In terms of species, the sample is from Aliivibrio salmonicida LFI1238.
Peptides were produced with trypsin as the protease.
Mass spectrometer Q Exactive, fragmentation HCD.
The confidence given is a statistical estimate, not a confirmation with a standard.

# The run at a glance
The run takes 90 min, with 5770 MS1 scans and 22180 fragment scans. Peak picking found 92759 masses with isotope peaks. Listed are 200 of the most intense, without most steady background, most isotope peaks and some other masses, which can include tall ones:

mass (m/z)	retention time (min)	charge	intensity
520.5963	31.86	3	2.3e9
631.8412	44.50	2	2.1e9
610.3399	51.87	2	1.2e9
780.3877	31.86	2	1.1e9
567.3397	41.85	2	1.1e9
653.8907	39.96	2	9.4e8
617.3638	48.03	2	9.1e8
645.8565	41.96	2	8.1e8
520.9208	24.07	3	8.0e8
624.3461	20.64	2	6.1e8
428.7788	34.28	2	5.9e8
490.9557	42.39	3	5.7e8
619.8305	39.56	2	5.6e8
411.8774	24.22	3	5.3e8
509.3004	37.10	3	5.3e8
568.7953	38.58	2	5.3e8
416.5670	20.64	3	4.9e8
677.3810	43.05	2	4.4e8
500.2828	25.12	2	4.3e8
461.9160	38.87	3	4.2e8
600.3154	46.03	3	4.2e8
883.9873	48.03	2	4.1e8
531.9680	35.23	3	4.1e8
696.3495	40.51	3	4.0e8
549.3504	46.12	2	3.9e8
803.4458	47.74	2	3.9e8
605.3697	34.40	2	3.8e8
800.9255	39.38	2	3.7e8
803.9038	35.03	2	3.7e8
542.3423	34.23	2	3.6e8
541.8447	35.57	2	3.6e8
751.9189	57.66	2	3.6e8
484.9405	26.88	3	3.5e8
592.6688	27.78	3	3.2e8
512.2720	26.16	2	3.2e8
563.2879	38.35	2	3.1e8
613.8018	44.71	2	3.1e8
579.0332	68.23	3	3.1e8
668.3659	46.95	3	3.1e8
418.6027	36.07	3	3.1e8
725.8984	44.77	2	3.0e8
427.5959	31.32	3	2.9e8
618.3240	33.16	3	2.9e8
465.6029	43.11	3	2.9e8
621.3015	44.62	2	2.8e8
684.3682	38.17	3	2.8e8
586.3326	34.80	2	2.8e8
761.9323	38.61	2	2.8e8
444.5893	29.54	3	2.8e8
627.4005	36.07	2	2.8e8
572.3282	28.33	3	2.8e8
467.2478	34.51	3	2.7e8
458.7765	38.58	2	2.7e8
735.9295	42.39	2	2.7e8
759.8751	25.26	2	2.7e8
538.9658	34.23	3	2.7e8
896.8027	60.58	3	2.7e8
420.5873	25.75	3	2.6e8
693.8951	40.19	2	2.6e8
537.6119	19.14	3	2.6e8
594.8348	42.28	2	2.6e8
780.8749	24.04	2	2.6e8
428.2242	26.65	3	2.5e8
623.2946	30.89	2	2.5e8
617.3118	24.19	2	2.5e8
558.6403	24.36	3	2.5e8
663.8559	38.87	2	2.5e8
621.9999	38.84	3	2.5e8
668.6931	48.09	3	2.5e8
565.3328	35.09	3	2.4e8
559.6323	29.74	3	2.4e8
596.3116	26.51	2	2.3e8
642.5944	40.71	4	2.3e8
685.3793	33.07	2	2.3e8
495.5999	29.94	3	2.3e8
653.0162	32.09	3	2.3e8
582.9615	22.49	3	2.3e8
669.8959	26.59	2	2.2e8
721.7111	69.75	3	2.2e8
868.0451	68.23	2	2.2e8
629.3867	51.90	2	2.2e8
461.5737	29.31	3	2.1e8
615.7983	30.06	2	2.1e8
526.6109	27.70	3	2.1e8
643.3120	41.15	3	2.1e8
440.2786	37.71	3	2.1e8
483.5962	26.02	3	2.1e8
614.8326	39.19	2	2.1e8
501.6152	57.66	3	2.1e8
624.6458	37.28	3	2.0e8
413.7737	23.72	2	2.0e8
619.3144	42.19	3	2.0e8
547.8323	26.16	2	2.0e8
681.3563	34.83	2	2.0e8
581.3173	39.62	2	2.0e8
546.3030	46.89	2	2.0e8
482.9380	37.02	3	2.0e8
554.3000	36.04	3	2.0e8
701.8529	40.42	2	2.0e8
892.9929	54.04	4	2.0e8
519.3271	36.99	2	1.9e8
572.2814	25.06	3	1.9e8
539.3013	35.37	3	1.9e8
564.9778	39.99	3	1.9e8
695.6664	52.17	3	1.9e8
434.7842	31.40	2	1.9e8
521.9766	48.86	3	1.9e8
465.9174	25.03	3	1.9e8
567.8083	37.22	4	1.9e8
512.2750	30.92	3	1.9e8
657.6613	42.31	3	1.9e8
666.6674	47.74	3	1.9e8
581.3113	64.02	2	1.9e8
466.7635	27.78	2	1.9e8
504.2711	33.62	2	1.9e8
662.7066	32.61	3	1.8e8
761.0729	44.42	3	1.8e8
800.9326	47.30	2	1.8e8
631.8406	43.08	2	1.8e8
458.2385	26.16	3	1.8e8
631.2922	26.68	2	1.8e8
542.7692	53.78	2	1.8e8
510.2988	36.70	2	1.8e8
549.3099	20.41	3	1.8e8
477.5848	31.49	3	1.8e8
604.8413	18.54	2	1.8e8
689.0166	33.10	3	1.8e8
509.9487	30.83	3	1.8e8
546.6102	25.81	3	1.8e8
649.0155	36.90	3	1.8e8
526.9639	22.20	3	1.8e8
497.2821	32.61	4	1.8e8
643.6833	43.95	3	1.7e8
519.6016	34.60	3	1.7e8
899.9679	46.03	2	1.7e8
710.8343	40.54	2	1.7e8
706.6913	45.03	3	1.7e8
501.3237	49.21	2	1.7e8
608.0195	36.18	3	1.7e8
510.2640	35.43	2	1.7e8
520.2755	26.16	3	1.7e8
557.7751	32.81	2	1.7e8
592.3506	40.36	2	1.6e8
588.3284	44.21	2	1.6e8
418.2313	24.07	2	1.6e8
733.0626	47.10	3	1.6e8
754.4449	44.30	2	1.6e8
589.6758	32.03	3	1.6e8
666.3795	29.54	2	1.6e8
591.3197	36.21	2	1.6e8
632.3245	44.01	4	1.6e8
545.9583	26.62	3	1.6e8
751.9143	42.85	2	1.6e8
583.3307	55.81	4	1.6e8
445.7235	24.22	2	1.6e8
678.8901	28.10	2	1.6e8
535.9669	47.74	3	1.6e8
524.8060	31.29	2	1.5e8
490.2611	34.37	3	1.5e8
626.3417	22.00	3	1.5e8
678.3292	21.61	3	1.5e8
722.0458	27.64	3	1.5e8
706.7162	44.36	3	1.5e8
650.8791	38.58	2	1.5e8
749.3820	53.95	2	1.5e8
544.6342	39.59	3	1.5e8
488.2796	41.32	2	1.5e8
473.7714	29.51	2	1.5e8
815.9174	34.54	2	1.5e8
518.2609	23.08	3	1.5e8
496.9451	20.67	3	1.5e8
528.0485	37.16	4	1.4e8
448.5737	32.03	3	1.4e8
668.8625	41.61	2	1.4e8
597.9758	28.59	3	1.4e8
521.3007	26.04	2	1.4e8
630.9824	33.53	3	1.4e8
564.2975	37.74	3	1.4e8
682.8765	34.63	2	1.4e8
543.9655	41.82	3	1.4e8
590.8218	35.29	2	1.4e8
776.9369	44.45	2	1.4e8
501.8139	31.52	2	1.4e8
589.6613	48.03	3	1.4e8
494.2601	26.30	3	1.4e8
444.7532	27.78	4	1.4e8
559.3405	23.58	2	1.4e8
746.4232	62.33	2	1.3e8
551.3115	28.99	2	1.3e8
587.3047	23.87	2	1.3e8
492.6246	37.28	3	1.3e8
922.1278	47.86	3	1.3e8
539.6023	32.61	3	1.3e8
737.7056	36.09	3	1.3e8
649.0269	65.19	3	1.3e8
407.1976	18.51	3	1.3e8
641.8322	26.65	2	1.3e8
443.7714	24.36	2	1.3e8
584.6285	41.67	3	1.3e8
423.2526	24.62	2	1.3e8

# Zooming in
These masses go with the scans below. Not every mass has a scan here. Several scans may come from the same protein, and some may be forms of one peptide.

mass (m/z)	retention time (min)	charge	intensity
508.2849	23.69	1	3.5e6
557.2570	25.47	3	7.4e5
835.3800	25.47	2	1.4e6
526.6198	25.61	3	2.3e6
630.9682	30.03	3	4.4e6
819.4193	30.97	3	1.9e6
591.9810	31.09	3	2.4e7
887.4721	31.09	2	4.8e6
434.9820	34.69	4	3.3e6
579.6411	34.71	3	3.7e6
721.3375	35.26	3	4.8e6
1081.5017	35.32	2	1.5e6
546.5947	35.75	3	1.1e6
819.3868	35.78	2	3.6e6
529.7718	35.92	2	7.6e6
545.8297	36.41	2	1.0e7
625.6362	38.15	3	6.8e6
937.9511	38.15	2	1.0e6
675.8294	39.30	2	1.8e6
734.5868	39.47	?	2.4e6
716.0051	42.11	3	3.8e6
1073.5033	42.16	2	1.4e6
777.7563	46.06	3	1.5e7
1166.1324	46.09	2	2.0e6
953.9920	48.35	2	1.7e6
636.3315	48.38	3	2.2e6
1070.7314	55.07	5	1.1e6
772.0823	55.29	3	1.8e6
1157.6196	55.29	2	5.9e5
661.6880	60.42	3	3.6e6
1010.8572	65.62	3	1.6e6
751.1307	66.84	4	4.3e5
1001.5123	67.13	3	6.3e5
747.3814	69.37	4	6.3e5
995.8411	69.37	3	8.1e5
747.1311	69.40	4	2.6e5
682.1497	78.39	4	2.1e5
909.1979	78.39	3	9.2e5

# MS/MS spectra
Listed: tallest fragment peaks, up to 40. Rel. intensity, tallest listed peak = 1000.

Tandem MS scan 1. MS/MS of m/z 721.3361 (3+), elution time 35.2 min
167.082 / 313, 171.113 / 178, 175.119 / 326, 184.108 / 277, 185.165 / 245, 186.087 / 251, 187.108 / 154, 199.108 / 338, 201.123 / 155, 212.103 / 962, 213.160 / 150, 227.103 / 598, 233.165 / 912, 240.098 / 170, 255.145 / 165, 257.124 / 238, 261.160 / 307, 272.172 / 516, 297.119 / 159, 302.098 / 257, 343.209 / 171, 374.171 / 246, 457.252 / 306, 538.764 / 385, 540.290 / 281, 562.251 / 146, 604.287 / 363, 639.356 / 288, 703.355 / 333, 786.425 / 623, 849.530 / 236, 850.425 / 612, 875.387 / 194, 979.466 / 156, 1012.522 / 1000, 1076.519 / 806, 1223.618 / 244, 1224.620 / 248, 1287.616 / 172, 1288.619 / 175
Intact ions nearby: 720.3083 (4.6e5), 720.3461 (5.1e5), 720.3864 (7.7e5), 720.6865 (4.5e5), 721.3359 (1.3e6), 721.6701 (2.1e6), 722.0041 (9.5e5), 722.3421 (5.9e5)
Annotation: [(175.119, "y1"), (184.108, "PN-CO internal"), (186.087, "GQ internal"), (199.108, "PE-CO internal"), (212.103, "PN internal"), (227.103, "PE internal"), (233.165, "a2"), (255.145, "y2-NH3"), (257.124, "QQ internal"), (261.160, "b2"), (272.172, "y2"), (302.098, "DDA internal"), (343.209, "y3"), (374.171, "PEF internal"), (457.252, "y4"), (538.764, "y9++"), (540.290, "y5-CH4SO"), (562.251, "b5"), (604.287, "y5"), (639.356, "y6-CH4SO"), (703.355, "y6"), (786.425, "y7-CH4SO"), (850.425, "y7"), (875.387, "b8"), (979.466, "y8"), (1012.522, "y9-CH4SO"), (1076.519, "y9"), (1223.618, "y11-CH4SO"), (1224.620, "y11-CH4SO iso1"), (1287.616, "y11"), (1288.619, "y11 iso1")]
Candidates, best first:
* FLDDAGQQPNPEFVM[Oxidation]NAPR	almost certain, 99%
Source protein: 3-isopropylmalate dehydratase small subunit (leuD, B6ELJ7)

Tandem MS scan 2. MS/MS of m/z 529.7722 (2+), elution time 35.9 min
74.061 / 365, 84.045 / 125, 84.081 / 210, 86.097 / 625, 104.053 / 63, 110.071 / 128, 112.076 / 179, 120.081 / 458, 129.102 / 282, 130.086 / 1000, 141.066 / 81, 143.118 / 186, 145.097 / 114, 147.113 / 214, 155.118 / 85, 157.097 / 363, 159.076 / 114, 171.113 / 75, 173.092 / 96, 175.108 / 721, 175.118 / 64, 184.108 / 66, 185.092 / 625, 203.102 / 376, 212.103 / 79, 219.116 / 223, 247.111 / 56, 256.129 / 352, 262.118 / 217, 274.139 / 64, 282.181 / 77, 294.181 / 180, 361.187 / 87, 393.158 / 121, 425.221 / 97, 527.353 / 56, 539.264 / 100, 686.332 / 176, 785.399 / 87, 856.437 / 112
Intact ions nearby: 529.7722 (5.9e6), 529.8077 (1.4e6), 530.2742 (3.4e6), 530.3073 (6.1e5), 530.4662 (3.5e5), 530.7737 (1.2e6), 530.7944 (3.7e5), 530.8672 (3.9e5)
Annotation: [(74.061, "a1"), (84.081, "immonium K-NH3"), (104.053, "immonium M"), (120.081, "immonium F"), (129.102, "y1-H2O"), (130.086, "y1-NH3"), (143.118, "AV-CO internal"), (145.097, "TA-CO internal"), (147.113, "y1"), (171.113, "AV internal"), (173.092, "TA internal"), (175.108, "a2"), (185.092, "b2-H2O"), (203.102, "b2"), (256.129, "b3-H2O"), (262.118, "FN internal"), (274.139, "b3"), (294.181, "y2"), (361.187, "VFN internal"), (393.158, "FNM internal"), (425.221, "y3"), (539.264, "y4"), (686.332, "y5"), (785.399, "y6"), (856.437, "y7")]
Candidates, best first:
* TTAVFNMFK	almost certain, 99%
Source protein: Protein YciN (VSAL_I1162, B6EJI4)

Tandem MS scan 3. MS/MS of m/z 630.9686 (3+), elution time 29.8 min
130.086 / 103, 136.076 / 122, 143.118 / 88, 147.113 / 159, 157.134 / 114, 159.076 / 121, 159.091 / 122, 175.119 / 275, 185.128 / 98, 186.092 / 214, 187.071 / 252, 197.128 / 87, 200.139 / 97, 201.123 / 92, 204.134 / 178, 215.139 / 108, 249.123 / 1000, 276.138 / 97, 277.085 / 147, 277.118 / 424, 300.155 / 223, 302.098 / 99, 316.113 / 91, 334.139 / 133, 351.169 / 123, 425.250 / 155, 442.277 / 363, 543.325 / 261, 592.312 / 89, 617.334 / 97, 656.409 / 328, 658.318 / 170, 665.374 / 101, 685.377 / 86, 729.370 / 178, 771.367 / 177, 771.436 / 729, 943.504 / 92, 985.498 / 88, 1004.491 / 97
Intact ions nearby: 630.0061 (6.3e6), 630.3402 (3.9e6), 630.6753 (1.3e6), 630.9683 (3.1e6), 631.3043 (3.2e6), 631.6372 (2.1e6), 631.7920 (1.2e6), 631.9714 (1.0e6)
Annotation: [(130.086, "y1-NH3"), (147.113, "y1"), (204.134, "y2"), (249.123, "a2"), (277.118, "b2"), (300.155, "GEI internal"), (302.098, "ADD internal"), (316.113, "EGE internal"), (334.139, "b3"), (351.169, "y3"), (592.312, "y5"), (658.318, "y12++"), (665.374, "y6-CH4SO"), (729.370, "y6"), (943.504, "y8")]
Candidates, best first:
* FEGEIADDATLHQLM[Oxidation]GK	almost certain, 99%
Source protein: 33 kDa chaperonin (hslO, B6EGP6)
Probably mixed in: M[Oxidation]KVEITGNNIDITPGIR [z=3] - y1 175.119, b2 276.138, y4 442.277, y5 543.325, b5 617.334, y6 656.409, y7 771.436

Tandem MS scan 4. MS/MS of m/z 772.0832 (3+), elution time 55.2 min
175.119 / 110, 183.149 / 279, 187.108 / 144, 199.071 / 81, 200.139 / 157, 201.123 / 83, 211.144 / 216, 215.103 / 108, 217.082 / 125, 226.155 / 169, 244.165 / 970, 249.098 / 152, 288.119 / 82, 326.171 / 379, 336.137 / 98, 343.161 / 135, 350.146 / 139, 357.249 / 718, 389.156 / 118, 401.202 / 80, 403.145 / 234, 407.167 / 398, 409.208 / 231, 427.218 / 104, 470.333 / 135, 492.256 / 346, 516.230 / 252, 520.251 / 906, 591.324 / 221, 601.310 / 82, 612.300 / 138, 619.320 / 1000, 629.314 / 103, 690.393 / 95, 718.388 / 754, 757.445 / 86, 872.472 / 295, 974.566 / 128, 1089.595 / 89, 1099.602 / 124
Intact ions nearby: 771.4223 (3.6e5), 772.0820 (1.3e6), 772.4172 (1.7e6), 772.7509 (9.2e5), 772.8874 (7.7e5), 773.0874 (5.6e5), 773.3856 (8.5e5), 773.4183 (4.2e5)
Annotation: [(183.149, "PL-CO internal"), (199.071, "DT-H2O internal"), (211.144, "PL internal"), (217.082, "DT internal"), (226.155, "y2-H2O"), (244.165, "y2"), (249.098, "b2"), (288.119, "DTA internal"), (326.171, "PLD internal"), (343.161, "NID internal"), (350.146, "b3"), (357.249, "y3"), (389.156, "b4-H2O"), (401.202, "LDTA internal"), (403.145, "DTDA internal"), (407.167, "b4"), (427.218, "PLDT internal"), (470.333, "y4"), (492.256, "a5"), (520.251, "b5"), (591.324, "a6"), (601.310, "b6-H2O"), (612.300, "PLDTAN internal"), (619.320, "b6"), (690.393, "a7"), (718.388, "b7"), (757.445, "y7"), (872.472, "y8"), (1099.602, "y10")]
Candidates, best first:
* [Gln->pyro-Glu]-QHTGLVVPLDTANIDTDAIIPK	almost certain, 99%
Source protein: 3-isopropylmalate dehydratase small subunit (leuD, B6ELJ7)

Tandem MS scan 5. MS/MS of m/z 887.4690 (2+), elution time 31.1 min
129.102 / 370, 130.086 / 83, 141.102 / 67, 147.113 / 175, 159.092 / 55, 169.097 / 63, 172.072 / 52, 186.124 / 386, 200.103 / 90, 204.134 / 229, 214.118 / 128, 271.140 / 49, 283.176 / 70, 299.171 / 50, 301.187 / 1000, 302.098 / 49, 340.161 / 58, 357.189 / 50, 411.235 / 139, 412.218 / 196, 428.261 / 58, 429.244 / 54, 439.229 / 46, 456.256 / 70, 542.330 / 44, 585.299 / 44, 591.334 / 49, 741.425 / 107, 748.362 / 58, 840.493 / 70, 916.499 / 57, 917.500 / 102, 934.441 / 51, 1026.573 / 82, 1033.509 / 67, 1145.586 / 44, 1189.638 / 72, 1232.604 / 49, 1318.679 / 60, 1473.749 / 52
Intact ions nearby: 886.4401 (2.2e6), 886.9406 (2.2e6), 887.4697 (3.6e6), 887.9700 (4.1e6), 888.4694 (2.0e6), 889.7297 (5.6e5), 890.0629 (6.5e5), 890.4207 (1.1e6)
Annotation: [(129.102, "y1-H2O"), (130.086, "y1-NH3"), (147.113, "y1"), (159.092, "immonium W"), (169.097, "b2-NH3"), (172.072, "GN internal"), (186.124, "b2"), (200.103, "AQ internal"), (204.134, "y2"), (214.118, "NV internal"), (271.140, "GNV internal"), (283.176, "y3-H2O"), (299.171, "VAQ internal"), (301.187, "y3"), (340.161, "b4-NH3"), (357.189, "b4"), (411.235, "y4-H2O"), (412.218, "y4-NH3"), (428.261, "a5"), (429.244, "y4"), (439.229, "b5-NH3"), (456.256, "b5"), (542.330, "y5"), (585.299, "b6"), (741.425, "y7"), (748.362, "b7"), (840.493, "y8"), (934.441, "b8"), (1026.573, "y9"), (1033.509, "b9"), (1189.638, "y10"), (1232.604, "b11"), (1318.679, "y11"), (1473.749, "b13")]
Candidates, best first:
* GKGNVEYWVAQIQPGK	almost certain, 99%
Source protein: Large ribosomal subunit protein uL16 (rplP, B6EPT2)

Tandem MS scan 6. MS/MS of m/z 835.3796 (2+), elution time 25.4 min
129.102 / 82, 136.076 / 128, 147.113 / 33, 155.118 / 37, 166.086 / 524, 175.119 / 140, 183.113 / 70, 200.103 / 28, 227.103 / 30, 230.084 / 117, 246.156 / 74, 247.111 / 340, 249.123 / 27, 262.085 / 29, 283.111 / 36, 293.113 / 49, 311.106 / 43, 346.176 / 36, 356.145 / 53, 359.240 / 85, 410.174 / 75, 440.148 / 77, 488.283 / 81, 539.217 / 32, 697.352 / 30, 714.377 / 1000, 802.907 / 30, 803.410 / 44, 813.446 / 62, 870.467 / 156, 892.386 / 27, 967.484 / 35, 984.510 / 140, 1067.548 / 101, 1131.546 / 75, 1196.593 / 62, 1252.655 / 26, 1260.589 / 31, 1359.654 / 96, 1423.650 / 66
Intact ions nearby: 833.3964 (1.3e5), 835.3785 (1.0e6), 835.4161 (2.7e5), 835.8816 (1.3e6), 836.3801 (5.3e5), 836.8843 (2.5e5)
Annotation: [(136.076, "immonium Y"), (175.119, "y1"), (183.113, "b2-CH4SO"), (227.103, "PE internal"), (246.156, "y2"), (247.111, "b2"), (262.085, "M[Oxidation]N internal"), (283.111, "M[Oxidation]Y-CO internal"), (293.113, "YE internal"), (311.106, "M[Oxidation]Y internal"), (346.176, "b3-CH4SO"), (356.145, "PEE internal"), (359.240, "y3"), (410.174, "b3"), (440.148, "M[Oxidation]YE internal"), (488.283, "y4"), (539.217, "b4"), (697.352, "y6-NH3"), (714.377, "y6"), (813.446, "y7"), (870.467, "y8"), (892.386, "b8-CH4SO"), (967.484, "y9-NH3"), (984.510, "y9"), (1067.548, "y10-CH4SO"), (1131.546, "y10"), (1196.593, "y11-CH4SO"), (1260.589, "y11"), (1359.654, "y12-CH4SO"), (1423.650, "y12")]
Candidates, best first:
* VM[Oxidation]YEM[Oxidation]NGVPEELAR	almost certain, 99%
Source protein: Large ribosomal subunit protein uL16 (rplP, B6EPT2)

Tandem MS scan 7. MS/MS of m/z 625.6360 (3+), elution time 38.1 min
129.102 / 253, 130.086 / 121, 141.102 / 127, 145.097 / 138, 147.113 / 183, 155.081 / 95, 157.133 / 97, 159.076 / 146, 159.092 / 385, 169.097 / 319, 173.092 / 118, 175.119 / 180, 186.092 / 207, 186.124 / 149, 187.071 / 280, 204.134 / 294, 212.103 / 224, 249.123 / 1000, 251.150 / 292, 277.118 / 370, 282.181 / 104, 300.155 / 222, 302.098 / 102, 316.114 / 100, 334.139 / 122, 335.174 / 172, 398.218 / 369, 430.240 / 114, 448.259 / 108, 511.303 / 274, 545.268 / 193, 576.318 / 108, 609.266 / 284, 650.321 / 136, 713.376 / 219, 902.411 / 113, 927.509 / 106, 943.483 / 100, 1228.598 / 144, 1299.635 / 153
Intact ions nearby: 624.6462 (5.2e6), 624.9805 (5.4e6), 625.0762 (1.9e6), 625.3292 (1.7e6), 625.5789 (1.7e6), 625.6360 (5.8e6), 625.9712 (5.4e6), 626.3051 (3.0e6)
Relative to scan 3, this peptide measures about 16.00 Da lighter. Shared peaks include that scan's b2, b3, y1 and y2. Moved by the same mass, divided by the ion's charge: that scan's y3 to 335.174, y5 to 576.318, y6 to 713.376, y8 to 927.509, y12++ to 650.321.
Annotation: [(129.102, "y1-H2O"), (130.086, "y1-NH3"), (147.113, "y1"), (186.124, "y2-H2O"), (204.134, "y2"), (249.123, "a2"), (277.118, "b2"), (300.155, "GEI internal"), (302.098, "ADD internal"), (316.114, "EGE internal"), (334.139, "b3"), (335.174, "y3"), (448.259, "y4"), (576.318, "y5"), (650.321, "y12++"), (713.376, "y6"), (927.509, "y8"), (1228.598, "y11"), (1299.635, "y12")]
Candidates, best first:
* FEGEIADDATLHQLMGK	almost certain, 99%
Source protein: 33 kDa chaperonin (hslO, B6EGP6)

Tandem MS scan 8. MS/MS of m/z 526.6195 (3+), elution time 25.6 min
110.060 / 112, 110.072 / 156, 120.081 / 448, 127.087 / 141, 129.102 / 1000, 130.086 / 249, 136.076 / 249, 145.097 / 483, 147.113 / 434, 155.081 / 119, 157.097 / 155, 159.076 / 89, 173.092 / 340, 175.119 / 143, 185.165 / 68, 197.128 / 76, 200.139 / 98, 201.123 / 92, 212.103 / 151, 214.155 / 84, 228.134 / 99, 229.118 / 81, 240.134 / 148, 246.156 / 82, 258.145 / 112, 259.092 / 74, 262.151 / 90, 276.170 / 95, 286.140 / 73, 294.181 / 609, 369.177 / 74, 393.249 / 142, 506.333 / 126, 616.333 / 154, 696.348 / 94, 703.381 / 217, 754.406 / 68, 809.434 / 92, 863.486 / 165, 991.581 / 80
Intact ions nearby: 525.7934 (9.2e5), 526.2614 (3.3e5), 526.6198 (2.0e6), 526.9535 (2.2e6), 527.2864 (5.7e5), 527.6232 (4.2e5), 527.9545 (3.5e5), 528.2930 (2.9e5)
Annotation: [(120.081, "immonium F"), (129.102, "y1-H2O"), (130.086, "y1-NH3"), (145.097, "a2"), (147.113, "y1"), (155.081, "b2-H2O"), (157.097, "GV internal"), (159.076, "TG internal"), (173.092, "b2"), (197.128, "y3++"), (201.123, "VE-CO internal"), (212.103, "b3-H2O"), (229.118, "VE internal"), (240.134, "EK-H2O internal"), (258.145, "EK internal"), (259.092, "EE internal"), (276.170, "y2-H2O"), (286.140, "GVE internal"), (294.181, "y2"), (393.249, "y3"), (506.333, "y4"), (616.333, "y10-H2O++"), (703.381, "y12++"), (863.486, "y7"), (991.581, "y8")]
Candidates, best first:
* ATGVEEKEEVLVFK	almost certain, 99%
Source protein: Protein YciN (VSAL_I1162, B6EJI4)

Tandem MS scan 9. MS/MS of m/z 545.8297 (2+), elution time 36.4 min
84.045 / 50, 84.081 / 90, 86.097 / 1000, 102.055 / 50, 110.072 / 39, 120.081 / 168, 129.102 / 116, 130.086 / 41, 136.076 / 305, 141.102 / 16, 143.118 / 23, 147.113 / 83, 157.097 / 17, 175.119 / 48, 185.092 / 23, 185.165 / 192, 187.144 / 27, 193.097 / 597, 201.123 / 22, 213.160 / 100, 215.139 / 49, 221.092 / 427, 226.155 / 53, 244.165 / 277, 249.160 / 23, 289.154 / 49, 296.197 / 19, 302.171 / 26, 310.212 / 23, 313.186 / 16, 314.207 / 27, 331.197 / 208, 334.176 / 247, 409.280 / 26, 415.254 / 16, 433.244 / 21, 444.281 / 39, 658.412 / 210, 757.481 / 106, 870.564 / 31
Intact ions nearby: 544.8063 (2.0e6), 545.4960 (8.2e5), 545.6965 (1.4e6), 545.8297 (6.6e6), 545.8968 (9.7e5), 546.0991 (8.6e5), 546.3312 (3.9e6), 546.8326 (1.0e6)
Annotation: [(84.081, "immonium K-NH3"), (86.097, "immonium L/I"), (129.102, "y1-H2O"), (130.086, "y1-NH3"), (136.076, "immonium Y"), (147.113, "y1"), (157.097, "SP-CO internal"), (185.092, "SP internal"), (185.165, "LV-CO internal"), (187.144, "IT-CO internal"), (193.097, "a2"), (201.123, "IS internal"), (213.160, "LV internal"), (215.139, "IT internal"), (221.092, "b2"), (226.155, "y2-H2O"), (244.165, "y2"), (296.197, "VIT-H2O internal"), (302.171, "TIS internal"), (313.186, "y3-H2O"), (314.207, "VIT internal"), (331.197, "y3"), (334.176, "b3"), (415.254, "ITIS internal"), (433.244, "b4"), (444.281, "y4"), (658.412, "y6"), (757.481, "y7"), (870.564, "y8")]
Candidates, best first:
* GYLVITISPK	almost certain, 99%
Source protein: 33 kDa chaperonin (hslO, B6EGP6)

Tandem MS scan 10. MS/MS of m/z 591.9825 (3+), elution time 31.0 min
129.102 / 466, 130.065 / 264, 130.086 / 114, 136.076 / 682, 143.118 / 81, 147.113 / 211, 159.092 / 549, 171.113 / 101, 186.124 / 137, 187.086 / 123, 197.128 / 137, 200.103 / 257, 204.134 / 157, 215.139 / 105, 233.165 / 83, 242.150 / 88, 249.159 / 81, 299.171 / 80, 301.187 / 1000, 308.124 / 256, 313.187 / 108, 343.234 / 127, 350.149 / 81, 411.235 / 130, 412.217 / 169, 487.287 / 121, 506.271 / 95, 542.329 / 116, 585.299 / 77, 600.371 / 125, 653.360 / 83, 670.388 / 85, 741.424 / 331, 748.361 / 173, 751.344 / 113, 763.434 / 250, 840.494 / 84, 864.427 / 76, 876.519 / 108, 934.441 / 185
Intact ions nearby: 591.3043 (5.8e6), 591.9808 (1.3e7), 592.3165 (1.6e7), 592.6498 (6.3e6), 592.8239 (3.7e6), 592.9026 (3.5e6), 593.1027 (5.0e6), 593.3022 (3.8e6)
Same neutral mass as scan 5, in a different charge state and at about the same time. The peaks in common include that scan's b7, b8, y1, y2, y3, y5, y7 and y8.
Annotation: [(129.102, "y1-H2O"), (130.086, "y1-NH3"), (136.076, "immonium Y"), (143.118, "VA-CO internal"), (147.113, "y1"), (159.092, "immonium W"), (171.113, "VA internal"), (186.124, "b2"), (200.103, "AQ internal"), (204.134, "y2"), (242.150, "QI internal"), (299.171, "VAQ internal"), (301.187, "y3"), (313.187, "AQI internal"), (350.149, "YW internal"), (411.235, "y4-H2O"), (412.217, "y4-NH3"), (542.329, "y5"), (585.299, "b6"), (653.360, "y6-NH3"), (670.388, "y6"), (741.424, "y7"), (748.361, "b7"), (840.494, "y8"), (934.441, "b8")]
Candidates, best first:
* GKGNVEYWVAQIQPGK	almost certain, 99%
Source protein: Large ribosomal subunit protein uL16 (rplP, B6EPT2)

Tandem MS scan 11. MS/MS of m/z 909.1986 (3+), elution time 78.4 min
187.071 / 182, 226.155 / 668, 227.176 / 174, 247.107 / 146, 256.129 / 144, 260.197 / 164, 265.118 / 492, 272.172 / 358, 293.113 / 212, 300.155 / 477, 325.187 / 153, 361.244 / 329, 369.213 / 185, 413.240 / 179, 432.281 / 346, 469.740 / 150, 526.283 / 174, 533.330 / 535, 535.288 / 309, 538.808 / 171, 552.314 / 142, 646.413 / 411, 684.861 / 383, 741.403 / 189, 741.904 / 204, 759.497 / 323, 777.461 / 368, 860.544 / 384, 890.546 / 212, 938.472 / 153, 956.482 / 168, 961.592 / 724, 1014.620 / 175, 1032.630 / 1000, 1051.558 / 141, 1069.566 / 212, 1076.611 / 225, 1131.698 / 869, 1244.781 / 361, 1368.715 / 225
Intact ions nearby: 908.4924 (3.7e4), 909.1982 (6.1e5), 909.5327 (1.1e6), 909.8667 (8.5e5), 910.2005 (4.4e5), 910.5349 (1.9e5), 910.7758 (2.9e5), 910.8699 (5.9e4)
Annotation: [(187.071, "GE internal"), (226.155, "PK internal"), (227.176, "LL internal"), (260.197, "y2"), (265.118, "a2"), (293.113, "b2"), (300.155, "LGE internal"), (325.187, "PVQ internal"), (361.244, "y3"), (413.240, "LLGE internal"), (432.281, "y4"), (469.740, "b8-H2O++"), (526.283, "b9-H2O++"), (533.330, "y5"), (535.288, "b9++"), (552.314, "PVQNL internal"), (646.413, "y6"), (684.861, "b12++"), (741.403, "b13++"), (741.904, "b13++ iso1"), (759.497, "y7"), (860.544, "y8"), (938.472, "b8-H2O"), (956.482, "b8"), (961.592, "y9"), (1014.620, "y10-H2O"), (1032.630, "y10"), (1051.558, "b9-H2O"), (1069.566, "b9"), (1131.698, "y11"), (1244.781, "y12"), (1368.715, "b12")]
Candidates, best first:
* EYPKPVQNLLGELLVATTLLTATLK	almost certain, 99%
Source protein: 33 kDa chaperonin (hslO, B6EGP6)

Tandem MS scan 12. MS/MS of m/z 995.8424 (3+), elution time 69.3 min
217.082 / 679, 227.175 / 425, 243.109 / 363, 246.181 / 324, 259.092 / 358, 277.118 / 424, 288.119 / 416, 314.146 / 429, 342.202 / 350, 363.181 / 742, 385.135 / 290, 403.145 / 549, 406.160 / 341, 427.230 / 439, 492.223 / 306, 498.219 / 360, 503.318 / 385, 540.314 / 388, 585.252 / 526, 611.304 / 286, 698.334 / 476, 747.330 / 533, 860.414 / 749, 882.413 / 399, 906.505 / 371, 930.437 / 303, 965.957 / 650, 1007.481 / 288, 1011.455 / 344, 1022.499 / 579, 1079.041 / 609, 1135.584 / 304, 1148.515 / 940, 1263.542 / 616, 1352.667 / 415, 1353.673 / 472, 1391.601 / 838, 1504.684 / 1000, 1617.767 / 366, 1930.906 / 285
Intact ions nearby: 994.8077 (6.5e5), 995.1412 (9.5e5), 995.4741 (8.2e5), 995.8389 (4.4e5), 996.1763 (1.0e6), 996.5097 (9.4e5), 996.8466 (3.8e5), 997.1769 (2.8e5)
Annotation: [(217.082, "SE internal"), (227.175, "LL internal"), (243.109, "NQ internal"), (288.119, "SEA internal"), (314.146, "ANQ internal"), (342.202, "DLL internal"), (363.181, "y3"), (403.145, "SEAD internal"), (427.230, "IANQ internal"), (492.223, "y4"), (585.252, "b6-H2O"), (698.334, "b7-H2O"), (882.413, "y7"), (930.437, "y15++"), (965.957, "y16++"), (1011.455, "y8"), (1022.499, "y17++"), (1079.041, "y18++"), (1135.584, "y19++"), (1148.515, "y9"), (1263.542, "y10"), (1391.601, "y11"), (1504.684, "y12"), (1617.767, "y13"), (1930.906, "y16")]
Candidates, best first:
* SISEADLLLIANQIIQDHENYLEGMR	almost certain, 99%
Source protein: Protein YciN (VSAL_I1162, B6EJI4)

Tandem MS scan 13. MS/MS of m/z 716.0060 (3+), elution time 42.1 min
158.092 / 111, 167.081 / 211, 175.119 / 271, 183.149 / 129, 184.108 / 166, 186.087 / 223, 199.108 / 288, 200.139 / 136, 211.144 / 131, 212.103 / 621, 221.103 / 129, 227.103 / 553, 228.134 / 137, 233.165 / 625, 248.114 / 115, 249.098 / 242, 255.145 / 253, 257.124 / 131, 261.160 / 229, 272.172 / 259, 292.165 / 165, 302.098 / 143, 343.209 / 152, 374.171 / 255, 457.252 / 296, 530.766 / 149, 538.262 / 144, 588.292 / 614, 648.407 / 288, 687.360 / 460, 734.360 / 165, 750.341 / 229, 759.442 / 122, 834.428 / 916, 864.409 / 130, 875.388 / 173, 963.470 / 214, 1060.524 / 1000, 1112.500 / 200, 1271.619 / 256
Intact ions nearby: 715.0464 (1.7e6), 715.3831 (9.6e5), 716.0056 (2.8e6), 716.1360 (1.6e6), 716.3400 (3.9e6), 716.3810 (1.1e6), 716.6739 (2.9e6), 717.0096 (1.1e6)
Relative to scan 1, the neutral mass is about 15.99 Da lighter. Shared peaks include that scan's b2, b8, y1, y2, y3 and y4. Moved by the same mass: scan 1's y5 to 588.292, y6 to 687.360, y7 to 834.428, y8 to 963.470, y9 to 1060.524.
Annotation: [(158.092, "y1-NH3"), (175.119, "y1"), (184.108, "PN-CO internal"), (186.087, "GQ internal"), (199.108, "PE-CO internal"), (212.103, "PN internal"), (227.103, "PE internal"), (233.165, "a2"), (255.145, "y2-NH3"), (257.124, "QQ internal"), (261.160, "b2"), (272.172, "y2"), (302.098, "DDA internal"), (343.209, "y3"), (374.171, "PEF internal"), (457.252, "y4"), (530.766, "y9++"), (588.292, "y5"), (687.360, "y6"), (834.428, "y7"), (875.388, "b8"), (963.470, "y8"), (1060.524, "y9"), (1271.619, "y11")]
Candidates, best first:
* FLDDAGQQPNPEFVMNAPR	almost certain, 99%
Source protein: 3-isopropylmalate dehydratase small subunit (leuD, B6ELJ7)

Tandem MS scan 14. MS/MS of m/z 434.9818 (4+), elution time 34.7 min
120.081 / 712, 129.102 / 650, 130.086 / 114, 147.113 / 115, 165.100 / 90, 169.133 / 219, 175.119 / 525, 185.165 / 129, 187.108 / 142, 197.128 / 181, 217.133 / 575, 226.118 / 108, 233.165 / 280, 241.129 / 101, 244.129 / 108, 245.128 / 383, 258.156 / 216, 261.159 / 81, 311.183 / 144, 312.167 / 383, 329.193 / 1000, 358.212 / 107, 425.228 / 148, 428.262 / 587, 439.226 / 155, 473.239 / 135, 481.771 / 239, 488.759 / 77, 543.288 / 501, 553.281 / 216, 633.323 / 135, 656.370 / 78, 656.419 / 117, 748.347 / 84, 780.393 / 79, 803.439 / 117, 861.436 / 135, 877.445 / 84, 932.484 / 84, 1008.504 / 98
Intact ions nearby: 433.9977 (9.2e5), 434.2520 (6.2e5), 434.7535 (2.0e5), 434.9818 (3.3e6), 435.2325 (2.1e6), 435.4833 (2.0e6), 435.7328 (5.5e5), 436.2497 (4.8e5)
Annotation: [(129.102, "y1-H2O"), (130.086, "y1-NH3"), (147.113, "y1"), (439.226, "y9++"), (488.759, "y10++"), (877.445, "y9")]
Candidates, best first:
* KESITTTVTVSGNGNTK	about even, 60%
* something else	about even, 40%
Source protein: Cytoplasmic protein (VSAL_I0109, B6EP68), if the peptide is right

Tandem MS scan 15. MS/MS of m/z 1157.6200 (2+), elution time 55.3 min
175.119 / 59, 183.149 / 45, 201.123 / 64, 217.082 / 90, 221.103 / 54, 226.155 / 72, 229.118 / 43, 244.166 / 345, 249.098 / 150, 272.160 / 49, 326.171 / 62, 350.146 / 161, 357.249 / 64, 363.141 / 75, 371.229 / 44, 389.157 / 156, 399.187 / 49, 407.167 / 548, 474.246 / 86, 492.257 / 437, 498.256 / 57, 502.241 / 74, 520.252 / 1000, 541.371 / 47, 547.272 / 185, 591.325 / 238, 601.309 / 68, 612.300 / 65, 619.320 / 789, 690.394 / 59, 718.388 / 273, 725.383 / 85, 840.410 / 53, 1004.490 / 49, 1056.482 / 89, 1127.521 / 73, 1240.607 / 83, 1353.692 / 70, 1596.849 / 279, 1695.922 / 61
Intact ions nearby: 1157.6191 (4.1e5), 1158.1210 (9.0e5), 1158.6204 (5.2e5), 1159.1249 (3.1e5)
Same neutral mass as scan 4, at another charge and at about the same time. Recurring here: that scan's b2, b3, b4, b5, b6, b7, y2 and y3.
Annotation: [(201.123, "LD-CO internal"), (217.082, "DT internal"), (221.103, "a2"), (226.155, "y2-H2O"), (229.118, "LD internal"), (244.166, "y2"), (249.098, "b2"), (272.160, "TGL internal"), (326.171, "PLD internal"), (350.146, "b3"), (357.249, "y3"), (371.229, "TGLV internal"), (389.157, "b4-H2O"), (407.167, "b4"), (492.257, "a5"), (498.256, "PLDTA internal"), (502.241, "b5-H2O"), (520.252, "b5"), (541.371, "y5"), (591.325, "a6"), (601.309, "b6-H2O"), (612.300, "PLDTAN internal"), (619.320, "b6"), (690.394, "a7"), (718.388, "b7"), (1596.849, "y15"), (1695.922, "y16")]
Candidates, best first:
* [Gln->pyro-Glu]-QHTGLVVPLDTANIDTDAIIPK	highly likely, 90%
Source protein: 3-isopropylmalate dehydratase small subunit (leuD, B6ELJ7)

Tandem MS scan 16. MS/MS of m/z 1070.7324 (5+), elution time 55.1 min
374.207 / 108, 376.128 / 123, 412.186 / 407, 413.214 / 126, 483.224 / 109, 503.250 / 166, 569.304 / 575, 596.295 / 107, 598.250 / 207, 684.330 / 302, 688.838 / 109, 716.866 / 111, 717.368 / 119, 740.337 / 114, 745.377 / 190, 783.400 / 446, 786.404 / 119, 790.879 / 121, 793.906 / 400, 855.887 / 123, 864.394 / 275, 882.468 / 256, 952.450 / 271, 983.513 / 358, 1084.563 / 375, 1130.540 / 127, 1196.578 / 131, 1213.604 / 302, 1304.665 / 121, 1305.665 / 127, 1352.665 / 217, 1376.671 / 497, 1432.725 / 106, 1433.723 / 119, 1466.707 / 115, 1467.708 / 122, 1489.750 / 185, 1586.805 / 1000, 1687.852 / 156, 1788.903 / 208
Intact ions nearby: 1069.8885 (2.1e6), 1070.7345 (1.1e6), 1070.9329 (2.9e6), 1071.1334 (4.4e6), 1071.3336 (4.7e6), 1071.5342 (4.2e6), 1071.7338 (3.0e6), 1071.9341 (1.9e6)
Annotation: nothing assigned
Candidates, best first: none found

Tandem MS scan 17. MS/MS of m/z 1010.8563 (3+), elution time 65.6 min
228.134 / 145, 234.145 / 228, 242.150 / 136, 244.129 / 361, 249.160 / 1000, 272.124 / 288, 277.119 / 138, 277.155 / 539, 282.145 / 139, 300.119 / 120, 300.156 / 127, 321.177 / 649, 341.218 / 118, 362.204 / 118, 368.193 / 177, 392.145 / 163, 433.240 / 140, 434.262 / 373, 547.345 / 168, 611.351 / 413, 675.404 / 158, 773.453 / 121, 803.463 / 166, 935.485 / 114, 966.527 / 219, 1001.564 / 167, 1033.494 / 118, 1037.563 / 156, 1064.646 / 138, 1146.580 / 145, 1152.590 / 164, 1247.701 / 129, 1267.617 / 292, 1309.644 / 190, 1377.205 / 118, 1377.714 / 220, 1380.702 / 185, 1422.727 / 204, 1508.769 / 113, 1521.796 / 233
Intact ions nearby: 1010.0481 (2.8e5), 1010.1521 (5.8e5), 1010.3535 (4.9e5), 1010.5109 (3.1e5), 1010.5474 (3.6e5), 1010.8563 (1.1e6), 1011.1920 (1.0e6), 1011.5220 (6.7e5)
Annotation: [(228.134, "VQ internal"), (234.145, "y2"), (242.150, "QL internal"), (249.160, "a2"), (277.119, "FE internal"), (277.155, "b2"), (282.145, "GEL-H2O internal"), (300.156, "GEL internal"), (321.177, "y3"), (341.218, "LVQ internal"), (392.145, "FED internal"), (434.262, "y4"), (547.345, "y5"), (675.404, "y6"), (803.463, "y7"), (966.527, "y8"), (1037.563, "y9"), (1152.590, "y10"), (1267.617, "y11"), (1309.644, "b11"), (1377.205, "y24++"), (1377.714, "y24++ iso1"), (1380.702, "y12"), (1422.727, "b12"), (1508.769, "y13"), (1521.796, "b13")]
Candidates, best first:
* YLFEDLSVRGELVQLDDAYQQIISSK isolated at M+1	almost certain, 99%
Source protein: 33 kDa chaperonin (hslO, B6EGP6)

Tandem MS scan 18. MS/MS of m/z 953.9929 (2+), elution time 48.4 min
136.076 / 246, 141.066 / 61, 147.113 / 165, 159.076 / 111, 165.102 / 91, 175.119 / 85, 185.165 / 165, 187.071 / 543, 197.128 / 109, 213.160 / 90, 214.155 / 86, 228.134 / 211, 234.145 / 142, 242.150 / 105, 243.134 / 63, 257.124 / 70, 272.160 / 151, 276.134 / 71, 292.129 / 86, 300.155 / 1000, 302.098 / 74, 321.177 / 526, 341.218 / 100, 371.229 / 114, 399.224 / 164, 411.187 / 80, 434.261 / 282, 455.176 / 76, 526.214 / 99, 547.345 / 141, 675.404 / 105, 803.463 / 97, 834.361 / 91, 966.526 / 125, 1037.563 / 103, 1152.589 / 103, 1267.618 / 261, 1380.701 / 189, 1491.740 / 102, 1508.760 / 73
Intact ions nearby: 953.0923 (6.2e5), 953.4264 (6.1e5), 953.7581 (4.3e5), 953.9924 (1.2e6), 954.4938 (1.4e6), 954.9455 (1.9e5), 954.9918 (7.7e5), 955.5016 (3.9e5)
Annotation: [(136.076, "immonium Y"), (147.113, "y1"), (159.076, "a2"), (185.165, "LV-CO internal"), (187.071, "b2"), (213.160, "LV internal"), (214.155, "QL-CO internal"), (228.134, "VQ internal"), (234.145, "y2"), (242.150, "QL internal"), (243.134, "EL internal"), (257.124, "QQ internal"), (272.160, "a3"), (292.129, "YQ internal"), (300.155, "b3"), (302.098, "DDA internal"), (321.177, "y3"), (341.218, "LVQ internal"), (371.229, "a4"), (399.224, "b4"), (434.261, "y4"), (547.345, "y5"), (675.404, "y6"), (803.463, "y7"), (966.526, "y8"), (1037.563, "y9"), (1152.589, "y10"), (1267.618, "y11"), (1380.701, "y12"), (1491.740, "y13-NH3"), (1508.760, "y13")]
Candidates, best first:
* GELVQLDDAYQQIISSK	almost certain, 99%
Source protein: 33 kDa chaperonin (hslO, B6EGP6)

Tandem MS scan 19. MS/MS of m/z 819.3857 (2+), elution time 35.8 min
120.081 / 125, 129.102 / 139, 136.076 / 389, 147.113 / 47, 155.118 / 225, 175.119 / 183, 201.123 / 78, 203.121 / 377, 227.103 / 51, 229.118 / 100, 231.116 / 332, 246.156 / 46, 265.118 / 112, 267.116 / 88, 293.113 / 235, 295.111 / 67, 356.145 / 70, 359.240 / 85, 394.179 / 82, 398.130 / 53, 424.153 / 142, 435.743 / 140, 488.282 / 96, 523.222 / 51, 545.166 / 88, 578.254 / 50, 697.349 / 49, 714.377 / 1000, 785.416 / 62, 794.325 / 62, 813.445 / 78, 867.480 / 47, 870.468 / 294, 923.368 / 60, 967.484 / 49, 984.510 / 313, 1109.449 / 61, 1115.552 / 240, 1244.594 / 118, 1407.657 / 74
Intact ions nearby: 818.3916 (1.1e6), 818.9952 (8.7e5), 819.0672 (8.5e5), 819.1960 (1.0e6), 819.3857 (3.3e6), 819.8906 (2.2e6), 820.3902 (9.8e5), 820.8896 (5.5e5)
Relative to scan 6, the neutral mass is about 31.99 Da lighter. The peaks in common include scan 6's y1, y2, y3, y4, y6, y7, y8 and y9.
Annotation: [(136.076, "immonium Y"), (175.119, "y1"), (203.121, "a2"), (227.103, "PE internal"), (231.116, "b2"), (246.156, "y2"), (265.118, "YE-CO internal"), (267.116, "MY-CO internal"), (293.113, "YE internal"), (295.111, "MY internal"), (356.145, "PEE internal"), (359.240, "y3"), (394.179, "b3"), (424.153, "MYE internal"), (488.282, "y4"), (523.222, "b4"), (697.349, "y6-NH3"), (714.377, "y6"), (813.445, "y7"), (870.468, "y8"), (967.484, "y9-NH3"), (984.510, "y9"), (1115.552, "y10"), (1244.594, "y11"), (1407.657, "y12")]
Candidates, best first:
* VMYEMNGVPEELAR	almost certain, 99%
Source protein: Large ribosomal subunit protein uL16 (rplP, B6EPT2)

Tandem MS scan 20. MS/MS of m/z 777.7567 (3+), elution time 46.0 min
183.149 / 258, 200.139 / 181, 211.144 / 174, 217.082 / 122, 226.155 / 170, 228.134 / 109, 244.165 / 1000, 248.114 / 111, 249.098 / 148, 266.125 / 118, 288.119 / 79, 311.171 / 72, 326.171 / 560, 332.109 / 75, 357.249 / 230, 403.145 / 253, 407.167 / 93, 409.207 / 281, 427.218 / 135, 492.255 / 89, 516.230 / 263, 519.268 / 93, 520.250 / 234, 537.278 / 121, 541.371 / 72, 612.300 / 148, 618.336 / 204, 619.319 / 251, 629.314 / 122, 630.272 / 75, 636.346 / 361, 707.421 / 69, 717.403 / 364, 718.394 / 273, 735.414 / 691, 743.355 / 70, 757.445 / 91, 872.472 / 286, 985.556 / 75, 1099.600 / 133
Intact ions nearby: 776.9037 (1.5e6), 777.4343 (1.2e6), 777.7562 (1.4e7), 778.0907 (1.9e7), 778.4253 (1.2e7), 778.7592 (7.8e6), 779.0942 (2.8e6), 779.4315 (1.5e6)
Compared with scan 4, this peptide measures about 17.02 Da heavier. Recurring here: scan 4's y2, y3, y7, y8 and y10. Moved by the same mass: that scan's b2 to 266.125, b5 to 537.278, b6 to 636.346, b7 to 735.414.
Annotation: [(183.149, "PL-CO internal"), (200.139, "NI-CO internal"), (211.144, "PL internal"), (217.082, "DT internal"), (226.155, "y2-H2O"), (228.134, "NI internal"), (244.165, "y2"), (248.114, "b2-H2O"), (249.098, "b2-NH3"), (266.125, "b2"), (288.119, "DTA internal"), (326.171, "PLD internal"), (332.109, "DTD internal"), (357.249, "y3"), (403.145, "DTDA internal"), (407.167, "b4-NH3"), (427.218, "PLDT internal"), (519.268, "b5-H2O"), (520.250, "b5-NH3"), (537.278, "b5"), (541.371, "y5"), (612.300, "PLDTAN internal"), (618.336, "b6-H2O"), (619.319, "b6-NH3"), (636.346, "b6"), (707.421, "a7"), (717.403, "b7-H2O"), (718.394, "b7-NH3"), (735.414, "b7"), (757.445, "y7"), (872.472, "y8"), (985.556, "y9"), (1099.600, "y10")]
Candidates, best first:
* QHTGLVVPLDTANIDTDAIIPK	almost certain, 99%
Source protein: 3-isopropylmalate dehydratase small subunit (leuD, B6ELJ7)

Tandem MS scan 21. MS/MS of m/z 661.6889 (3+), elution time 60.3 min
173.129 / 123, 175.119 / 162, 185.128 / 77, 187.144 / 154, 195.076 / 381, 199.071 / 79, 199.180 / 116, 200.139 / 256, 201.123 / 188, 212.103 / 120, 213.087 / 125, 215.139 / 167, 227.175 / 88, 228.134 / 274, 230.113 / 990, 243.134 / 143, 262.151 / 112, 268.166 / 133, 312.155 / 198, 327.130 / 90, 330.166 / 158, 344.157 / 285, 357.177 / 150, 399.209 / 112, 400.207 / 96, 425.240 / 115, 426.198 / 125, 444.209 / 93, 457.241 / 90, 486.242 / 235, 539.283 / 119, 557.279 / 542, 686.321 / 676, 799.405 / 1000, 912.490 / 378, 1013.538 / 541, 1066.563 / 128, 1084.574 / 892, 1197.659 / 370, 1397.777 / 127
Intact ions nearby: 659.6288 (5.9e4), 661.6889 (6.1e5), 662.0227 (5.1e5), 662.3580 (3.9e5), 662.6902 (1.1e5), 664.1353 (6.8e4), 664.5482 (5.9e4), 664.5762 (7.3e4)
Annotation: [(173.129, "SL-CO internal"), (175.119, "y1"), (185.128, "IA internal"), (187.144, "TI-CO internal"), (199.180, "LI-CO internal"), (200.139, "NL-CO internal"), (201.123, "SL internal"), (212.103, "b2-H2O"), (213.087, "b2-NH3"), (215.139, "TI internal"), (227.175, "LI internal"), (228.134, "NL internal"), (230.113, "b2"), (243.134, "LE internal"), (262.151, "y2"), (312.155, "LES-H2O internal"), (327.130, "b3-NH3"), (330.166, "LES internal"), (344.157, "b3"), (357.177, "NLE internal"), (399.209, "y3"), (400.207, "y7++"), (444.209, "NLES internal"), (457.241, "b4"), (486.242, "y4"), (557.279, "y5"), (686.321, "y6"), (799.405, "y7"), (912.490, "y8"), (1013.538, "y9"), (1066.563, "y10-H2O"), (1084.574, "y10"), (1197.659, "y11"), (1397.777, "y13")]
Candidates, best first:
* TQNLESLIATIIEASHSR	almost certain, 99%
Source protein: Magnesium and cobalt efflux protein CorC (VSAL_I0993, B6EIN5)

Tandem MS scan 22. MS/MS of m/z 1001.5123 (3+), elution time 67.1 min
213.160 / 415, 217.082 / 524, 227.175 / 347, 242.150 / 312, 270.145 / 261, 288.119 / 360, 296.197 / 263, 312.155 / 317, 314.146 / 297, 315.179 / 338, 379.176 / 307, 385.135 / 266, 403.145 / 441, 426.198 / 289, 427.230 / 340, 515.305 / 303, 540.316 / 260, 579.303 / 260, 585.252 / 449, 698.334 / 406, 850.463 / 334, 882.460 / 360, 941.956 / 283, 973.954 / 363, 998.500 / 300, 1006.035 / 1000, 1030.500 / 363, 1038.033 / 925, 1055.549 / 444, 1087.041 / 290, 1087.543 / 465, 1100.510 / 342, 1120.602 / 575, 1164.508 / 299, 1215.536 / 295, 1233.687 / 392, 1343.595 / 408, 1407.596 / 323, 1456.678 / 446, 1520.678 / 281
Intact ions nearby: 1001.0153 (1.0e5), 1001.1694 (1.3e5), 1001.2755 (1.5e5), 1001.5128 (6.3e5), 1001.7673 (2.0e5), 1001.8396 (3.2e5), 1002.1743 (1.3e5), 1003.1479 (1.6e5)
Annotation: [(270.145, "b3-H2O"), (288.119, "SEA internal"), (314.146, "ANQ internal"), (315.179, "y3-CH4SO"), (379.176, "y3"), (403.145, "SEAD internal"), (427.230, "IANQ internal"), (585.252, "b6-H2O"), (698.334, "b7-H2O"), (941.956, "y16-CH4SO++"), (973.954, "y16++"), (998.500, "y17-CH4SO++"), (1030.500, "y17++"), (1087.041, "y18++"), (1087.543, "y18++ iso1"), (1100.510, "y9-CH4SO"), (1164.508, "y9"), (1215.536, "y10-CH4SO"), (1343.595, "y11-CH4SO"), (1407.596, "y11"), (1456.678, "y12-CH4SO"), (1520.678, "y12")]
Candidates, best first:
* SISEADLLLIANQIIQDHENYLEGM[Oxidation]R isolated at M+1	highly likely, 90%
Source protein: Protein YciN (VSAL_I1162, B6EJI4)

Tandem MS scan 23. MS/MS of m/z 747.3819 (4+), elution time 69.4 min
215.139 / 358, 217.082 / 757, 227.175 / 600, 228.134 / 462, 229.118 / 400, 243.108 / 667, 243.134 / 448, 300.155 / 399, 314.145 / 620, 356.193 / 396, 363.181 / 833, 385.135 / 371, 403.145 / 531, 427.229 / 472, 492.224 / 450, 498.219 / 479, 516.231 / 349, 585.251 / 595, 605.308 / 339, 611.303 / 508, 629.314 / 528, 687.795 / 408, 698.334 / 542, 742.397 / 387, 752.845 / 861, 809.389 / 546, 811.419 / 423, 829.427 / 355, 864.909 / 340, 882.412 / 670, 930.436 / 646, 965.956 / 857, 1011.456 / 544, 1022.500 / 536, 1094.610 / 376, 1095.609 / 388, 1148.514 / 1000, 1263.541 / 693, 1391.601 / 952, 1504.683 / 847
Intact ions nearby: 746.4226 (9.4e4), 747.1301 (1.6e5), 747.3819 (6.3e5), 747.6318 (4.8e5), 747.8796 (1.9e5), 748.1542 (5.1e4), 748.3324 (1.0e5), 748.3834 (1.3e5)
Annotation: [(215.139, "LE-CO internal"), (217.082, "SE internal"), (227.175, "LL internal"), (229.118, "DL internal"), (243.108, "NQ internal"), (243.134, "LE internal"), (300.155, "ADL internal"), (314.145, "ANQ internal"), (356.193, "NQI internal"), (363.181, "y3"), (403.145, "SEAD internal"), (427.229, "IANQ internal"), (492.224, "y4"), (585.251, "b6-H2O"), (605.308, "y5"), (687.795, "y11-NH3++"), (698.334, "b7-H2O"), (752.845, "y12++"), (809.389, "y13++"), (811.419, "b8-H2O"), (829.427, "b8"), (864.909, "y14-NH3++"), (882.412, "y7"), (930.436, "y15++"), (965.956, "y16++"), (1011.456, "y8"), (1022.500, "y17++"), (1148.514, "y9"), (1263.541, "y10"), (1391.601, "y11"), (1504.683, "y12")]
Candidates, best first:
* SISEADLLLIANQIIQDHENYLEGMR isolated at M+1	almost certain, 99%
Source protein: Protein YciN (VSAL_I1162, B6EJI4)

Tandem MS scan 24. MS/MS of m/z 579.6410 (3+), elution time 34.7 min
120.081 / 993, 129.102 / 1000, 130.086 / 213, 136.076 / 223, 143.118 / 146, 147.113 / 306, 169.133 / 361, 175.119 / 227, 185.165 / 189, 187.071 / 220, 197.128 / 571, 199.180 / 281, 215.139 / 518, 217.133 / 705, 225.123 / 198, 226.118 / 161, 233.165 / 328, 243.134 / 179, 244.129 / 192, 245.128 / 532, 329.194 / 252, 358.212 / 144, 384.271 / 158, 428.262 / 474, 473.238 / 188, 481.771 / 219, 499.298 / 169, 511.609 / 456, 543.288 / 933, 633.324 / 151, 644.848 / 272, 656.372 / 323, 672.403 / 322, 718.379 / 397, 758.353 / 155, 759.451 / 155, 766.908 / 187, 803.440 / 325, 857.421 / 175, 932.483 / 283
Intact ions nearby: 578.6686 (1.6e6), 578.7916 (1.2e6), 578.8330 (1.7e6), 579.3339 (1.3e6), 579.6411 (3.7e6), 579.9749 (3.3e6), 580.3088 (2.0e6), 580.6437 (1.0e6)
Annotation: nothing assigned
Candidates, best first: unassigned

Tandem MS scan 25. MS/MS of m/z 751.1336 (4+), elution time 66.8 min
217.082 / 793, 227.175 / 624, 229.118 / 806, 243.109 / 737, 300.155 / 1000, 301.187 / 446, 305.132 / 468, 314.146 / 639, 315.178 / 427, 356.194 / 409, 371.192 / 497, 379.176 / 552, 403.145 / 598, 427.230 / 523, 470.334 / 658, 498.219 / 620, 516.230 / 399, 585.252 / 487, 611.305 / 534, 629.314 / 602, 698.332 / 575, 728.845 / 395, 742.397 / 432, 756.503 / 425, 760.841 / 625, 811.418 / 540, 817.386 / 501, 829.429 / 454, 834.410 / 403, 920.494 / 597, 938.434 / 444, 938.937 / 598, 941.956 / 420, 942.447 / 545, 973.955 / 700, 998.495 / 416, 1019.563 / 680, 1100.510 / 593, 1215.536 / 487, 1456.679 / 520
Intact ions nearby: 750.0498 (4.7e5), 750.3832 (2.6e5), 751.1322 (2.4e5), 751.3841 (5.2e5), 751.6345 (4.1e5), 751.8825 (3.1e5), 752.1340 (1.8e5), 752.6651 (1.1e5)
Compared with scan 12, this peptide measures about 16.00 Da heavier. Shifted by that mass, divided by the ion's charge: scan 12's y3 to 379.176, y15++ to 938.434, y16++ to 973.955.
Annotation: [(300.155, "ADL internal"), (314.146, "ANQ internal"), (315.178, "y3-CH4SO"), (356.194, "NQI internal"), (379.176, "y3"), (403.145, "SEAD internal"), (427.230, "IANQ internal"), (585.252, "b6-H2O"), (698.332, "b7-H2O"), (728.845, "y12-CH4SO++"), (760.841, "y12++"), (811.418, "b8-H2O"), (817.386, "y13++"), (829.429, "b8"), (834.410, "y7-CH4SO"), (938.434, "y15++"), (938.937, "y15++ iso1"), (941.956, "y16-CH4SO++"), (973.955, "y16++"), (1100.510, "y9-CH4SO"), (1215.536, "y10-CH4SO"), (1456.679, "y12-CH4SO")]
Candidates, best first:
* SISEADLLLIANQIIQDHENYLEGM[Oxidation]R	about even, 60%
* something else	about even, 40%
Source protein: Protein YciN (VSAL_I1162, B6EJI4), if the peptide is right

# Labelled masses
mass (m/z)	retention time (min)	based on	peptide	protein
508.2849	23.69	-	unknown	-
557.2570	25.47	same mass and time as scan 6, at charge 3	VM[Oxidation]YEM[Oxidation]NGVPEELAR	rplP
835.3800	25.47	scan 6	VM[Oxidation]YEM[Oxidation]NGVPEELAR	rplP
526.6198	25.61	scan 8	ATGVEEKEEVLVFK	Protein YciN (B6EJI4)
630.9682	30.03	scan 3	FEGEIADDATLHQLM[Oxidation]GK	hslO
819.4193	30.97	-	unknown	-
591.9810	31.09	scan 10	GKGNVEYWVAQIQPGK	rplP
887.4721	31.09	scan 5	GKGNVEYWVAQIQPGK	rplP
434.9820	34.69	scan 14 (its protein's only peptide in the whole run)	KESITTTVTVSGNGNTK (uncertain)	Cytoplasmic protein (B6EP68), if the peptide is right (rests on one peptide)
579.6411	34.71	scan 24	unknown	-
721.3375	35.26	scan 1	FLDDAGQQPNPEFVM[Oxidation]NAPR	leuD
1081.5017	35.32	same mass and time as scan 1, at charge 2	FLDDAGQQPNPEFVM[Oxidation]NAPR	leuD
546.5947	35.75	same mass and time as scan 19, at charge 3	VMYEMNGVPEELAR	rplP
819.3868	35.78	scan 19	VMYEMNGVPEELAR	rplP
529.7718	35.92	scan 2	TTAVFNMFK	Protein YciN (B6EJI4)
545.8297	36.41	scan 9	GYLVITISPK	hslO
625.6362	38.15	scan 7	FEGEIADDATLHQLMGK	hslO
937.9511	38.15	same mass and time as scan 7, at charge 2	FEGEIADDATLHQLMGK	hslO
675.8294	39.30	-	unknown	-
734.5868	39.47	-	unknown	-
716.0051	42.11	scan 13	FLDDAGQQPNPEFVMNAPR	leuD
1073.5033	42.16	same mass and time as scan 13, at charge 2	FLDDAGQQPNPEFVMNAPR	leuD
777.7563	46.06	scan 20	QHTGLVVPLDTANIDTDAIIPK	leuD
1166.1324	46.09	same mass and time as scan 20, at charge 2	QHTGLVVPLDTANIDTDAIIPK	leuD
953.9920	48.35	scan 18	GELVQLDDAYQQIISSK	hslO
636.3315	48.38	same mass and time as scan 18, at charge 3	GELVQLDDAYQQIISSK	hslO
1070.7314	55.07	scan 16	unknown	-
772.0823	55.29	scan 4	[Gln->pyro-Glu]-QHTGLVVPLDTANIDTDAIIPK	leuD
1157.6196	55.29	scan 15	[Gln->pyro-Glu]-QHTGLVVPLDTANIDTDAIIPK	leuD
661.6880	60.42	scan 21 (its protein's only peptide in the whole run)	TQNLESLIATIIEASHSR	Magnesium and cobalt efflux protein CorC (B6EIN5) (rests on one peptide)
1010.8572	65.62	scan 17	YLFEDLSVRGELVQLDDAYQQIISSK isolated at M+1	hslO
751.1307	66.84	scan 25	SISEADLLLIANQIIQDHENYLEGM[Oxidation]R (uncertain)	Protein YciN (B6EJI4), if the peptide is right
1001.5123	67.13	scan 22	SISEADLLLIANQIIQDHENYLEGM[Oxidation]R isolated at M+1	Protein YciN (B6EJI4)
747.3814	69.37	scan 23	SISEADLLLIANQIIQDHENYLEGMR isolated at M+1	Protein YciN (B6EJI4)
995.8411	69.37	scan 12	SISEADLLLIANQIIQDHENYLEGMR	Protein YciN (B6EJI4)
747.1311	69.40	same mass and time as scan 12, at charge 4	SISEADLLLIANQIIQDHENYLEGMR	Protein YciN (B6EJI4)
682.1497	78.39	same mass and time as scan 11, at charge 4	EYPKPVQNLLGELLVATTLLTATLK	hslO
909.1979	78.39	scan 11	EYPKPVQNLLGELLVATTLLTATLK	hslO

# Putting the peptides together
- Scans 1, 4, 13, 15 and 20: 2 peptides of 3-isopropylmalate dehydratase small subunit (leuD, B6ELJ7). These scans cover residues 6-27 and 48-66 of its 200 residues.
- Scans 2, 8, 12, 22 and 23: 3 peptides of Protein YciN (VSAL_I1162, B6EJI4). These scans cover residues 6-45 and 60-68 of its 81 residues. Scan 25 may belong here too.
- Scans 3, 7, 9, 11, 17 and 18: 5 peptides of 33 kDa chaperonin (hslO, B6EGP6). These scans cover residues 9-59 and 93-119 of its 291 residues.
- Scans 5, 6, 10 and 19: 2 peptides of Large ribosomal subunit protein uL16 (rplP, B6EPT2). These scans cover residues 85-114 of its 136 residues.